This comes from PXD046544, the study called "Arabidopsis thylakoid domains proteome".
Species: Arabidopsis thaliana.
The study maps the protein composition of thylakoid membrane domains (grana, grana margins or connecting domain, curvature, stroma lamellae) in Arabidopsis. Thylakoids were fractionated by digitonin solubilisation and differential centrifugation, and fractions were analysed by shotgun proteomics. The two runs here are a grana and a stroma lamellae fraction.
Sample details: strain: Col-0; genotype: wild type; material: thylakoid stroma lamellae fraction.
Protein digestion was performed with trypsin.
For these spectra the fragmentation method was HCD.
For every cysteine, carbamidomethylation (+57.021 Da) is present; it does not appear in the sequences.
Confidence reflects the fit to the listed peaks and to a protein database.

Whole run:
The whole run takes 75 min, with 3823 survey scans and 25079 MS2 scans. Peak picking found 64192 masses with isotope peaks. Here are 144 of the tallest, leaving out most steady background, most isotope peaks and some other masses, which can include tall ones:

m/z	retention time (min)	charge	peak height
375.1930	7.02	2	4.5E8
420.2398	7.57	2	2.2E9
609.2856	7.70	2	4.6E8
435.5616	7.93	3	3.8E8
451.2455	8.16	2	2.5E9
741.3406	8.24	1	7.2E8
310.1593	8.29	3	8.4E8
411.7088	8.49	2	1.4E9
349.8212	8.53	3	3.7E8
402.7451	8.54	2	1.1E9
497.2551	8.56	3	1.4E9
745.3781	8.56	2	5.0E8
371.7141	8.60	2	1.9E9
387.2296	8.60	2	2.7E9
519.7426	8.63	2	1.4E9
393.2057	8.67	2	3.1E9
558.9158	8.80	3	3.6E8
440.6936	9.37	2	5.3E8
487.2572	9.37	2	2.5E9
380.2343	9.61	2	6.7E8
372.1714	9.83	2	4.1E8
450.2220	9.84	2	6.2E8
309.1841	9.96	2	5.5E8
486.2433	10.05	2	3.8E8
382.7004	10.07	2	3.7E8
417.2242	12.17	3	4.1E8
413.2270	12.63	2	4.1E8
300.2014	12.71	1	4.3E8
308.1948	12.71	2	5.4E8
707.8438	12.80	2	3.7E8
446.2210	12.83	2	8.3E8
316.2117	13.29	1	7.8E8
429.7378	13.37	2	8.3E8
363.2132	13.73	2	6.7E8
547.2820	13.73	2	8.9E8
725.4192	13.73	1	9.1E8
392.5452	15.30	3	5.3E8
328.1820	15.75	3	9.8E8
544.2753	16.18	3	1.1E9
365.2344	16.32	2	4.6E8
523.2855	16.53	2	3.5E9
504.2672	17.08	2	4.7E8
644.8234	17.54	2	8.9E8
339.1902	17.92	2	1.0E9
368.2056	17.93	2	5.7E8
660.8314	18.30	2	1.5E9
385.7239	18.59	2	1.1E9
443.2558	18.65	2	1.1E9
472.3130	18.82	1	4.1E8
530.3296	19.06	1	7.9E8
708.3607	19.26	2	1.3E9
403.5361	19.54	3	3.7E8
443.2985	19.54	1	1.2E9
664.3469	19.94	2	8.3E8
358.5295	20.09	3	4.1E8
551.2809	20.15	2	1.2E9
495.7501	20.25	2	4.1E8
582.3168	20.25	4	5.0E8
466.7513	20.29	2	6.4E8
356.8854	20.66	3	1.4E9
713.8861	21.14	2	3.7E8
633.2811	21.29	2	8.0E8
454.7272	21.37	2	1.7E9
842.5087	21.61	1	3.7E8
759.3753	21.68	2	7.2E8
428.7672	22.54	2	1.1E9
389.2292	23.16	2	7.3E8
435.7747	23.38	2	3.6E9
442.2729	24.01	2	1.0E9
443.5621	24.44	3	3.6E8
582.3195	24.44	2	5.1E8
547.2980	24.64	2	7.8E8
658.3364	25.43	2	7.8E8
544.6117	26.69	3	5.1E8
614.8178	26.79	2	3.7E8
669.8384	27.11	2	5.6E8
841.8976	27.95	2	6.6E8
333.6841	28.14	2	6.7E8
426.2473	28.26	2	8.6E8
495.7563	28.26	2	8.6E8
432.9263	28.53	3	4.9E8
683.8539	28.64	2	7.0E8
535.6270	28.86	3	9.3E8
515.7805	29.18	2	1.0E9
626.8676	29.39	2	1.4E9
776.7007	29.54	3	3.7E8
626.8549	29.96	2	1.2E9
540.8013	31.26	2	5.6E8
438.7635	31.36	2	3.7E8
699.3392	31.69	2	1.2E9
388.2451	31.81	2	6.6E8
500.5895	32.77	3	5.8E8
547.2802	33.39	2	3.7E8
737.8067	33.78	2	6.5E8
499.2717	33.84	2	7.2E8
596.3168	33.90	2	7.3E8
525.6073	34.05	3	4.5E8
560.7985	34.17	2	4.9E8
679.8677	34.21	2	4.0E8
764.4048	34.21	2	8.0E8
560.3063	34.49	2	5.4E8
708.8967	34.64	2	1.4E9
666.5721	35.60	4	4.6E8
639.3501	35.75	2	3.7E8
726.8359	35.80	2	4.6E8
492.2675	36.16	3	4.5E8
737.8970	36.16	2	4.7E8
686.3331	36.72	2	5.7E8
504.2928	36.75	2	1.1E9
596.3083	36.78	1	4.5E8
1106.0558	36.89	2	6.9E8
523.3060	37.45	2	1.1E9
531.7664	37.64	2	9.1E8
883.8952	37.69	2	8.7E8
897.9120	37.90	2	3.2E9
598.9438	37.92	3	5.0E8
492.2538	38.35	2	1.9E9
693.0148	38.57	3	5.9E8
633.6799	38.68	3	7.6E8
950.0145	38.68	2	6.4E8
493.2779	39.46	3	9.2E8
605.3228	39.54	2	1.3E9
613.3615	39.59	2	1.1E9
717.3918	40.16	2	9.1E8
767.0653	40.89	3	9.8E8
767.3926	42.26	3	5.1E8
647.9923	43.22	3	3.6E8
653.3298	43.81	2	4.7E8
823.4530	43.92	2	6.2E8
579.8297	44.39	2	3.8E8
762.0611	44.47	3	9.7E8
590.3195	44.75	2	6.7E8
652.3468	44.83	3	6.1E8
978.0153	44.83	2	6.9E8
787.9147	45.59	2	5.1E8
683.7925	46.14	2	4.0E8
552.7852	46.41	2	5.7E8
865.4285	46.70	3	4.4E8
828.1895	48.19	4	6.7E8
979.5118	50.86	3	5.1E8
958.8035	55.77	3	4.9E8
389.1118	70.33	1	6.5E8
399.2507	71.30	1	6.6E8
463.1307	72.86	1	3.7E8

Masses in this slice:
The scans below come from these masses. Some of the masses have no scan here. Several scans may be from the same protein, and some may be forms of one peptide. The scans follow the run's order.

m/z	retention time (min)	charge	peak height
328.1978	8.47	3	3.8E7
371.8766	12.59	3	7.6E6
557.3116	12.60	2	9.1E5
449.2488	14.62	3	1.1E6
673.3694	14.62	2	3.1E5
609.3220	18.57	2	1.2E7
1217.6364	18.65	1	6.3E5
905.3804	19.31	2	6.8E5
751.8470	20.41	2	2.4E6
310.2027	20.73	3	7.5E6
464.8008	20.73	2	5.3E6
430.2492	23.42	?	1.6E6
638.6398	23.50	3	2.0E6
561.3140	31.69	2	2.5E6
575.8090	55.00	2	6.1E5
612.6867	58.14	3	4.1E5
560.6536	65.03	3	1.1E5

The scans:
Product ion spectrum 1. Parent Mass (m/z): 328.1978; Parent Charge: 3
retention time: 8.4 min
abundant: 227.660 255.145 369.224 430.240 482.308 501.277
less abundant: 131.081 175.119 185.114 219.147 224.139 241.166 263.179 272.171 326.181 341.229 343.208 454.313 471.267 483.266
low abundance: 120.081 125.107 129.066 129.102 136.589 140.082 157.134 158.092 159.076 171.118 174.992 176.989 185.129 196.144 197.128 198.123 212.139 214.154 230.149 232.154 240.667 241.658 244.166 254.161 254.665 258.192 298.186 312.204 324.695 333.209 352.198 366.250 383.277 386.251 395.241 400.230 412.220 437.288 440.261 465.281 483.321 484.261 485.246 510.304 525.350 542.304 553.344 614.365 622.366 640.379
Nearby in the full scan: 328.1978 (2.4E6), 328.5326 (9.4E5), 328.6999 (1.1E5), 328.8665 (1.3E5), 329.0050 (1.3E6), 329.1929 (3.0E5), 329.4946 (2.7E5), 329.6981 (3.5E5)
Suggested sequence: unidentified

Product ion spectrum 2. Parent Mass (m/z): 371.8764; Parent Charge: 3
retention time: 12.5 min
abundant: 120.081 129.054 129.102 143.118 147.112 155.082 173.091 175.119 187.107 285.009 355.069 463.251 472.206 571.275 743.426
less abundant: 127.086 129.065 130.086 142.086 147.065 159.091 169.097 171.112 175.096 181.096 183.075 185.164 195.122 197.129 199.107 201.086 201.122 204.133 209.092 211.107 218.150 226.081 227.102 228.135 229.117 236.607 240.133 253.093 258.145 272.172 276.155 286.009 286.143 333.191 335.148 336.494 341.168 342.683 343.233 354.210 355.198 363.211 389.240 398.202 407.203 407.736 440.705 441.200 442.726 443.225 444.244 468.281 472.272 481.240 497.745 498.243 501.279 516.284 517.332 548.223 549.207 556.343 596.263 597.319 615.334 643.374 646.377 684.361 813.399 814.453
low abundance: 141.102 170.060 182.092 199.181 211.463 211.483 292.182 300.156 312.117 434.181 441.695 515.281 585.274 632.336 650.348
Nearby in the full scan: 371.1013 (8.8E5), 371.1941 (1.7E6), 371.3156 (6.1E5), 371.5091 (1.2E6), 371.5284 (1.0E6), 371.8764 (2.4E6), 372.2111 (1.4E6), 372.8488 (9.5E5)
Suggested sequence: AVEAPEKIEK
Assignment confidence: very high
Fragment annotation: 147.112 y1, 276.155 y2, 389.240 y3, 195.122 y3^2+, 517.332 y4, 646.377 y5, 743.426 y6, 407.736 y7^2+, 171.112 b2, 300.156 b3, 129.102 y1-H2O, 130.086 y1-NH3, 258.145 y2-H2O, 363.211 y6-H2O^2+, 463.251 y8-H2O^2+, 143.118 a2, 355.198 int PEK, 468.281 int PEKI, 597.319 int PEKIE

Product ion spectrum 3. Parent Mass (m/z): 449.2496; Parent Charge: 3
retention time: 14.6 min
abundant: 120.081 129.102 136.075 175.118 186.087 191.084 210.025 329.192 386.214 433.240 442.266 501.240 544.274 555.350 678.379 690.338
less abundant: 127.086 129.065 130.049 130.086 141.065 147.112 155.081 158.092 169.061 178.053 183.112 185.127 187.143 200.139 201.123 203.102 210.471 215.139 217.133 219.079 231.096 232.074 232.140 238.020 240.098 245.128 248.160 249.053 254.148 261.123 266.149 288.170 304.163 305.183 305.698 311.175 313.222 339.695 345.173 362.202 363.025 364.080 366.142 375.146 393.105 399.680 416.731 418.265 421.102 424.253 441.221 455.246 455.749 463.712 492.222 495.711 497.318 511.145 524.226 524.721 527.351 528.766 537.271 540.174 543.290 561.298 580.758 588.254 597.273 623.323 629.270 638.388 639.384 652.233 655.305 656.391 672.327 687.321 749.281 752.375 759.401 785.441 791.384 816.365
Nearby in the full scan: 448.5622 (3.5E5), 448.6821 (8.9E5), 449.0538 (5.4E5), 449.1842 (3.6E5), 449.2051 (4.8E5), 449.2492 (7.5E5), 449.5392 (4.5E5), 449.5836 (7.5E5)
Suggested sequence: KAIELTEQANTK
Assignment confidence: very high
Fragment annotation: 147.112 y1, 248.160 y2, 362.202 y3, 433.240 y4, 561.298 y5, 690.338 y6, 791.384 y7, 200.139 b2, 313.222 b3, 442.266 b4, 555.350 b5, 656.391 b6, 785.441 b7, 129.102 y1-H2O, 130.086 y1-NH3, 345.173 y3-NH3, 543.290 y5-H2O, 544.274 y5-NH3, 672.327 y6-H2O, 183.112 b2-NH3, 424.253 b4-H2O, 638.388 b6-H2O, 527.351 a5

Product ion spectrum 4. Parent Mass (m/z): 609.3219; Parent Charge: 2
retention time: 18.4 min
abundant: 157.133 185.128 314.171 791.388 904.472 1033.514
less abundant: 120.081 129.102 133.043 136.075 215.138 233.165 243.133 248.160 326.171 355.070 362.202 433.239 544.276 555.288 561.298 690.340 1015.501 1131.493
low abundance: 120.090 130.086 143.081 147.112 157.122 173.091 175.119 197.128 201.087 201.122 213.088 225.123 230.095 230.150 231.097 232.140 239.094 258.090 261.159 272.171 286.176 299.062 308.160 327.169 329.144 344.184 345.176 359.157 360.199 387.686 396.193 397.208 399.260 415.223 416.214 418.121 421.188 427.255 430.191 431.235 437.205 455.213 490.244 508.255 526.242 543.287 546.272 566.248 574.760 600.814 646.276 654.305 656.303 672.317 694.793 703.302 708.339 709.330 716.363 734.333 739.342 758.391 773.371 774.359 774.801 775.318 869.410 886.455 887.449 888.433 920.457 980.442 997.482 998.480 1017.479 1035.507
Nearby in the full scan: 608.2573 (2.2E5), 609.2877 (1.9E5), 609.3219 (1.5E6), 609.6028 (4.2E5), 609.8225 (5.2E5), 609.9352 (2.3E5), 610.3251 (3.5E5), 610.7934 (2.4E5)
Compared with scan 3, this peptide measures about 128.10 Da lighter. Recurring here: that scan's y1, y2, y3, y4, y5, y6 and y7. Shifted by that mass: that scan's b3 to 185.128 (b2 here), b4 to 314.171 (b3 here), b5 to 427.255 (b4 here).
Suggested sequence: AIELTEQANTK
Assignment confidence: very high
Fragment annotation: 147.112 y1, 248.160 y2, 362.202 y3, 433.239 y4, 561.298 y5, 690.340 y6, 791.388 y7, 396.193 y7^2+, 904.472 y8, 1033.514 y9, 185.128 b2, 314.171 b3, 427.255 b4, 129.102 y1-H2O, 130.086 y1-NH3, 230.150 y2-H2O, 345.176 y3-NH3, 416.214 y4-NH3, 543.287 y5-H2O, 544.276 y5-NH3, 773.371 y7-H2O, 774.359 y7-NH3, 387.686 y7-NH3^2+, 886.455 y8-H2O, 887.449 y8-NH3, 1015.501 y9-H2O, 508.255 y9-H2O^2+, 157.133 a2, 286.176 a3, 399.260 a4, 197.128 int LT-H2O, 213.088 int TE-H2O, 215.138 int LT, 225.123 int IE-H2O, 231.097 int TE, 243.133 int IE, 329.144 int EQA, 359.157 int TEQ, 430.191 int TEQA

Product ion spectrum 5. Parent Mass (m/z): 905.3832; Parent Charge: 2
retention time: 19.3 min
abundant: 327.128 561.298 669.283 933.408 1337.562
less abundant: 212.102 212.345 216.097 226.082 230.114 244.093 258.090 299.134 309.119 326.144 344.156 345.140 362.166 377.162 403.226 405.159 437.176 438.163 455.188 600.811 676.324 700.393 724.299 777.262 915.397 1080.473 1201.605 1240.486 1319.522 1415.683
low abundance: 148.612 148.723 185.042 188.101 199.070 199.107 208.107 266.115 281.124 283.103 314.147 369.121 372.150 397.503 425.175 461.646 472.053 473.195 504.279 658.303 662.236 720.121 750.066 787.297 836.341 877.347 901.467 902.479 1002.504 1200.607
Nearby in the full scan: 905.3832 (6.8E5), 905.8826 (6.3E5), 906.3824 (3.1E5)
Suggested sequence: ENTQPCFPCN[Deamidated]GTGAQK
Assignment confidence: very high
Fragment annotation: 403.226 y4, 504.279 y5, 561.298 y6, 676.324 y7, 933.408 y9, 1080.473 y10, 1337.562 y12, 669.283 y12^2+, 244.093 b2, 345.140 b3, 473.195 b4, 877.347 b7, 915.397 y9-H2O, 724.299 y13-H2O^2+, 226.082 b2-H2O, 327.128 b3-H2O, 455.188 b4-H2O, 216.097 a2, 212.102 int TQ-H2O, 230.114 int TQ, 258.090 int PC, 326.144 int NTQ-H2O, 344.156 int NTQ, 405.159 int PCF, 662.236 int PCFPC, 777.262 int PCFPCN[Deamidated]

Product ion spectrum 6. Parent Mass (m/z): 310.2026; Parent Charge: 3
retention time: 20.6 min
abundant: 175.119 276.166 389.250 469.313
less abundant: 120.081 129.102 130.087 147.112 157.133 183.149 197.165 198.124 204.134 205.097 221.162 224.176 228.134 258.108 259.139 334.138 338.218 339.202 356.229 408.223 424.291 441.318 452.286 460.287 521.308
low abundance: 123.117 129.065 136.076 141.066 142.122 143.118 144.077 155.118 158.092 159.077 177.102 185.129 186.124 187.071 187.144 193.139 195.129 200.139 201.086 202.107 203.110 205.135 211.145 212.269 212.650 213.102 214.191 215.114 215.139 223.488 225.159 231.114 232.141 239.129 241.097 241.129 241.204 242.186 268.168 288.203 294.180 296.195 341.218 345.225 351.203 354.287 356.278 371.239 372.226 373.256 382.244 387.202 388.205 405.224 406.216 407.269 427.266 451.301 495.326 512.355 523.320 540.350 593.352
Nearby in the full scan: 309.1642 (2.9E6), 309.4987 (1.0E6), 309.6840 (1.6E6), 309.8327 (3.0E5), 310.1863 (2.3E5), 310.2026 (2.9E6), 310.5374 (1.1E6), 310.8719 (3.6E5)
Suggested sequence: KLNIAITR
Assignment confidence: very high
Fragment annotation: 175.119 y1, 276.166 y2, 389.250 y3, 195.129 y3^2+, 460.287 y4, 242.186 b2, 356.229 b3, 469.313 b4, 540.350 b5, 158.092 y1-NH3, 259.139 y2-NH3, 371.239 y3-H2O, 372.226 y3-NH3, 186.124 y3-H2O^2+, 224.176 b2-H2O, 225.159 b2-NH3, 338.218 b3-H2O, 339.202 b3-NH3, 451.301 b4-H2O, 452.286 b4-NH3, 523.320 b5-NH3, 214.191 a2, 441.318 a4, 512.355 a5, 157.133 int IA-CO, 185.129 int IA, 187.144 int IT-CO, 200.139 int LN-CO, 215.139 int IT, 228.134 int LN, 341.218 int LNI

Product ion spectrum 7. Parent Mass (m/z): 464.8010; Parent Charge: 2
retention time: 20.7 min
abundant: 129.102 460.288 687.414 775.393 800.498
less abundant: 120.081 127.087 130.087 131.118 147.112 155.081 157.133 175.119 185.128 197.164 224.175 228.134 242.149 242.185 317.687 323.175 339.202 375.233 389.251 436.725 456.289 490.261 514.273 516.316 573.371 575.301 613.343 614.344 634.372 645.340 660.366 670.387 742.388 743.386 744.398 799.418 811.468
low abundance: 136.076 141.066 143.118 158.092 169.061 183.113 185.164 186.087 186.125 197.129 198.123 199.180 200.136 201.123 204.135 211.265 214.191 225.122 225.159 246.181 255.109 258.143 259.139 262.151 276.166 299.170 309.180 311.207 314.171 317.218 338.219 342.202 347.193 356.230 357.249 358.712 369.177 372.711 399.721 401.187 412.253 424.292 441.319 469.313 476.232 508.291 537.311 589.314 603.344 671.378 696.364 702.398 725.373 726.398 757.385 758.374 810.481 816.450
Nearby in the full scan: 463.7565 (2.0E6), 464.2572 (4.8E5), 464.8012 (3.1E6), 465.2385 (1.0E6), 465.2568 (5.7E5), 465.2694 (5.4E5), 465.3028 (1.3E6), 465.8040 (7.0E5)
Same neutral mass as scan 6, at another charge and at about the same time. The peaks in common include scan 6's b2, b3, b4, y1, y2, y3 and y4.
Suggested sequence: KLNIAITR
Assignment confidence: very high
Fragment annotation: 175.119 y1, 276.166 y2, 389.251 y3, 460.288 y4, 573.371 y5, 687.414 y6, 800.498 y7, 242.185 b2, 356.230 b3, 469.313 b4, 158.092 y1-NH3, 259.139 y2-NH3, 670.387 y6-NH3, 224.175 b2-H2O, 225.159 b2-NH3, 338.219 b3-H2O, 339.202 b3-NH3, 214.191 a2, 441.319 a4, 456.289 precursor-NH3^2+, 299.170 int NIA, 412.253 int LNIA

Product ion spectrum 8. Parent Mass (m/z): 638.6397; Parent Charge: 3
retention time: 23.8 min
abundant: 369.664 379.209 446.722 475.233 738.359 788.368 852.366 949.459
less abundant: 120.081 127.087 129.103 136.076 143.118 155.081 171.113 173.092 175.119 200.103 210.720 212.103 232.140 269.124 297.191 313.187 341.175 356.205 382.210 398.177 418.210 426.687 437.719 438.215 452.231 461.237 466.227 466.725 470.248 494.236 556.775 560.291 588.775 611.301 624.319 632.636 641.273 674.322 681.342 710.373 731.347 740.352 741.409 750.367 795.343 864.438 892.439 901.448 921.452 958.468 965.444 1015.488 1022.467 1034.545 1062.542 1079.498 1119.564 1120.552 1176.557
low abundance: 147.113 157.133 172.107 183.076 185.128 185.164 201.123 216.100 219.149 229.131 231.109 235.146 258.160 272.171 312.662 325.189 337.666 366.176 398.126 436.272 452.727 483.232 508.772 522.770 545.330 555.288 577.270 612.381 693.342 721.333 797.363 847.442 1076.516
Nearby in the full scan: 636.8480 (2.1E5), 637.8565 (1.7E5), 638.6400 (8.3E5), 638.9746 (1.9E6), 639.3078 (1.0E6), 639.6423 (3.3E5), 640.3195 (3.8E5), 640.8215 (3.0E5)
Suggested sequence: RAQGGPGGGPGGLGGPM[Oxidation]DFGR
Assignment confidence: very high
Fragment annotation: 175.119 y1, 232.140 y2, 379.209 y3, 494.236 y4, 641.273 y5, 369.664 y6^2+, 795.343 y7, 398.177 y7^2+, 852.366 y8, 426.687 y8^2+, 965.444 y9, 483.232 y9^2+, 1022.467 y10, 1079.498 y11, 1176.557 y12, 588.775 y12^2+, 356.205 b3, 470.248 b5, 624.319 b7, 312.662 b7^2+, 681.342 b8, 341.175 b8^2+, 738.359 b9, 418.210 b10^2+, 892.439 b11, 446.722 b11^2+, 949.459 b12, 475.233 b12^2+, 1062.542 b13, 1119.564 b14, 560.291 b14^2+, 577.270 y5-CH4SO, 674.322 y6-CH4SO, 337.666 y6-CH4SO^2+, 731.347 y7-CH4SO, 366.176 y7-CH4SO^2+, 788.368 y8-CH4SO, 901.448 y9-CH4SO, 958.468 y10-CH4SO, 1015.488 y11-CH4SO, 556.775 y12-CH4SO^2+, 452.231 b5-H2O, 721.333 b9-NH3, 437.719 b11-H2O^2+, 438.215 b11-NH3^2+, 466.227 b12-H2O^2+, 466.725 b12-NH3^2+, 522.770 b13-H2O^2+, 710.373 a9, 864.438 a11, 1034.545 a13, 632.636 precursor-H2O^3+, 127.087 int GP-CO, 143.118 int GL-CO, 155.081 int GP, 171.113 int GL, 172.107 int AQ-CO, 200.103 int AQ, 212.103 int GGP, 269.124 int GGPG, 325.189 int PGGL, 382.210 int PGGLG, 120.081 F immonium

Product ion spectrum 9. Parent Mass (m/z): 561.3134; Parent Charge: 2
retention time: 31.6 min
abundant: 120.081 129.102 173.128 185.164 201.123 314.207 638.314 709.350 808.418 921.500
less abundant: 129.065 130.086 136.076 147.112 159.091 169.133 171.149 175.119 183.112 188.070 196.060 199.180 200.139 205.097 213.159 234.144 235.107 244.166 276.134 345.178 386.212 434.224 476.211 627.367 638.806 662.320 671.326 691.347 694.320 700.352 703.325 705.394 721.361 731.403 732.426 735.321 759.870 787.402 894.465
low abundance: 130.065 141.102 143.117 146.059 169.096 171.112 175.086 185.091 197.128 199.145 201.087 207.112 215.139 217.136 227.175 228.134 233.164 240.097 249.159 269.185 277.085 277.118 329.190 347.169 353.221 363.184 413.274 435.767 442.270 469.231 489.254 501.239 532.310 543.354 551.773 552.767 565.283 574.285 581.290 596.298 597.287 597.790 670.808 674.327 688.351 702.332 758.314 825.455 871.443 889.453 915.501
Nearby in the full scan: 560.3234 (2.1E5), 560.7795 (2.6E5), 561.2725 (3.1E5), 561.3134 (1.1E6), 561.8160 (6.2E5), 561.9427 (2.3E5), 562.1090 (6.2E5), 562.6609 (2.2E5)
Suggested sequence: SIIVAGFAESK
Assignment confidence: very high
Fragment annotation: 147.112 y1, 234.144 y2, 363.184 y3, 434.224 y4, 581.290 y5, 638.314 y6, 709.350 y7, 808.418 y8, 921.500 y9, 201.123 b2, 314.207 b3, 413.274 b4, 129.102 y1-H2O, 130.086 y1-NH3, 345.178 y3-H2O, 183.112 b2-H2O, 173.128 a2, 129.065 int AG, 143.117 int VA-CO, 171.112 int VA, 185.164 int IV-CO, 199.180 int II-CO, 201.087 int AE, 205.097 int GF, 213.159 int IV, 227.175 int II, 228.134 int VAG, 276.134 int AGF, 347.169 int AGFA, 120.081 F immonium

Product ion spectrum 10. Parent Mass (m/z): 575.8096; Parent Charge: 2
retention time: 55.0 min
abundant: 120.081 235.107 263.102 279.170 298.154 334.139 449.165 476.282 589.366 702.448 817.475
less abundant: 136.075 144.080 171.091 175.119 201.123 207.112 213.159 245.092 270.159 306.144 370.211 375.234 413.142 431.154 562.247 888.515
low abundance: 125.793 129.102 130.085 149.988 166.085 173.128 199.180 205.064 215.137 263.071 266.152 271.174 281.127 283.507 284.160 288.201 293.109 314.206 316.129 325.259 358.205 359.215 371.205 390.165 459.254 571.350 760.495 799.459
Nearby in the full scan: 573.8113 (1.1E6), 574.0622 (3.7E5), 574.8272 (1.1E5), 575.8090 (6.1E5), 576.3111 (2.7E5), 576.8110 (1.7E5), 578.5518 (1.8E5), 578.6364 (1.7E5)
Suggested sequence: [Formyl]-SFADIITSIR
Assignment confidence: moderate
Other candidates: S[Formyl]FADIITSIR - very low
The peaks do not settle the modification site.
Fragment annotation, taking the likeliest candidate: 175.119 y1, 288.201 y2, 375.234 y3, 476.282 y4, 589.366 y5, 702.448 y6, 817.475 y7, 888.515 y8, 263.102 b2, 334.139 b3, 449.165 b4, 562.247 b5, 271.174 y2-NH3, 358.205 y3-NH3, 459.254 y4-NH3, 571.350 y5-H2O, 799.459 y7-H2O, 245.092 b2-H2O, 316.129 b3-H2O, 431.154 b4-H2O, 235.107 a2, 306.144 a3, 173.128 int SI-CO, 201.123 int SI, 215.137 int IT, 120.081 F immonium

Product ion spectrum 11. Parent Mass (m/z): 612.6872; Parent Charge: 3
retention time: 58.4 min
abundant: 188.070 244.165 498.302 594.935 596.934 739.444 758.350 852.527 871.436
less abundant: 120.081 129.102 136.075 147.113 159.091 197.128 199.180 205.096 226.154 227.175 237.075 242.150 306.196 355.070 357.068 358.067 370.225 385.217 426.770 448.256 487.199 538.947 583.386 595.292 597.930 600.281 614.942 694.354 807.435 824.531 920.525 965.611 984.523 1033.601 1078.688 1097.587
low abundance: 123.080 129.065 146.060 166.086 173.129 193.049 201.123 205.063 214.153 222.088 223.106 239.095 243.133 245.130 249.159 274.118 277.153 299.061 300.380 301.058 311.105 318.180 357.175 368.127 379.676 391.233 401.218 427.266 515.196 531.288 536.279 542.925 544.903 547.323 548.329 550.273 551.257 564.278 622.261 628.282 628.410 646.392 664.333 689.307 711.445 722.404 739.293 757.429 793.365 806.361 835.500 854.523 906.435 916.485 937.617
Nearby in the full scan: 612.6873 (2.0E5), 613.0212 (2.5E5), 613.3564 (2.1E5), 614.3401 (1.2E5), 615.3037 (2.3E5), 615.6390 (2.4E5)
Suggested sequence: RIDLIQIIIYM[Oxidation]GFPK
Assignment confidence: very high
Fragment annotation: 147.113 y1, 244.165 y2, 391.233 y3, 448.256 y4, 595.292 y5, 758.350 y6, 379.676 y6^2+, 871.436 y7, 984.523 y8, 1097.587 y9, 385.217 b3, 498.302 b4, 306.196 b5^2+, 739.444 b6, 370.225 b6^2+, 852.527 b7, 426.770 b7^2+, 965.611 b8, 1078.688 b9, 129.102 y1-H2O, 226.154 y2-H2O, 531.288 y5-CH4SO, 694.354 y6-CH4SO, 807.435 y7-CH4SO, 920.525 y8-CH4SO, 1033.601 y9-CH4SO, 835.500 b7-NH3, 711.445 a6, 824.531 a7, 937.617 a8, 199.180 int LI-CO, 205.063 int M[Oxidation]G, 205.096 int GF, 214.153 int IQ-CO, 227.175 int LI, 242.150 int IQ, 245.130 int FP, 249.159 int IY-CO, 277.153 int IY, 311.105 int YM[Oxidation], 368.127 int YM[Oxidation]G, 515.196 int YM[Oxidation]GF, 120.081 F immonium, 136.075 Y immonium

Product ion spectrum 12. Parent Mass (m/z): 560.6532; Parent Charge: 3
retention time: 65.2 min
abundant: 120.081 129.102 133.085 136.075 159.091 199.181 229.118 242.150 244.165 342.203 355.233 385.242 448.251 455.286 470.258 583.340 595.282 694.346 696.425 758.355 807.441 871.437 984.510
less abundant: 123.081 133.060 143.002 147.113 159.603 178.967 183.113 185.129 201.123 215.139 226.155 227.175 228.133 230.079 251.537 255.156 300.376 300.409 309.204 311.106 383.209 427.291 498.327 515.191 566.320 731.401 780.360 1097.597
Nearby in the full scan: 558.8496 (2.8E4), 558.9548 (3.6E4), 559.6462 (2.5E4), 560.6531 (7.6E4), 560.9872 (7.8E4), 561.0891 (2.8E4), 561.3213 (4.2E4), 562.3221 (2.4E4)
Against scan 11, this peptide measures about 156.10 Da lighter. Recurring here: scan 11's y1, y2, y4, y5, y6, y7, y8 and y9. Moved by the same mass: scan 11's b3 to 229.118 (b2 here), b4 to 342.203 (b3 here), b6 to 583.340 (b5 here), b7 to 696.425 (b6 here).
Suggested sequence: IDLIQIIIYM[Oxidation]GFPK
Assignment confidence: very high
Fragment annotation: 147.113 y1, 244.165 y2, 448.251 y4, 595.282 y5, 758.355 y6, 871.437 y7, 984.510 y8, 1097.597 y9, 229.118 b2, 342.203 b3, 455.286 b4, 583.340 b5, 696.425 b6, 129.102 y1-H2O, 226.155 y2-H2O, 807.441 y7-CH4SO, 566.320 b5-NH3, 201.123 a2, 427.291 a4, 199.181 int LI-CO, 227.175 int LI, 242.150 int IQ, 311.106 int YM[Oxidation], 355.233 int LIQ, 470.258 int DLIQ, 515.191 int YM[Oxidation]GF, 120.081 F immonium, 136.075 Y immonium

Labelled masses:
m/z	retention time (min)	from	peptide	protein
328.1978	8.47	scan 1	not assigned	-
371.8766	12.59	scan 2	AVEAPEKIEK	RPL12A (or a close relative)
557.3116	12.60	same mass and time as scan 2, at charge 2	AVEAPEKIEK	RPL12A (or a close relative)
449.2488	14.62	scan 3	KAIELTEQANTK	rps3
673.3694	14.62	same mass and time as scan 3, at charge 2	KAIELTEQANTK	rps3
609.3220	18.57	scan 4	AIELTEQANTK	rps3
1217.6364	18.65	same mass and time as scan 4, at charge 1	AIELTEQANTK	rps3
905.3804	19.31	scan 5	ENTQPCFPCN[Deamidated]GTGAQK	LQY1
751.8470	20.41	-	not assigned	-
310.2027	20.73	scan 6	KLNIAITR	rps3
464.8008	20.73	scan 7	KLNIAITR	rps3
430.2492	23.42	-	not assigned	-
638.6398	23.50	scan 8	RAQGGPGGGPGGLGGPM[Oxidation]DFGR	FTSH1
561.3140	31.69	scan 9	SIIVAGFAESK	CYP38
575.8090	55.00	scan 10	[Formyl]-SFADIITSIR (site uncertain)	psbE
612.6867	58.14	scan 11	RIDLIQIIIYM[Oxidation]GFPK	rps3
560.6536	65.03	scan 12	IDLIQIIIYM[Oxidation]GFPK	rps3

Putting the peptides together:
- Scans 3, 4, 6, 7, 11 and 12: 5 peptides of Small ribosomal subunit protein uS3c (rps3, P56798). These scans cover residues 68-82, 109-116 and 147-158 of its 218 residues.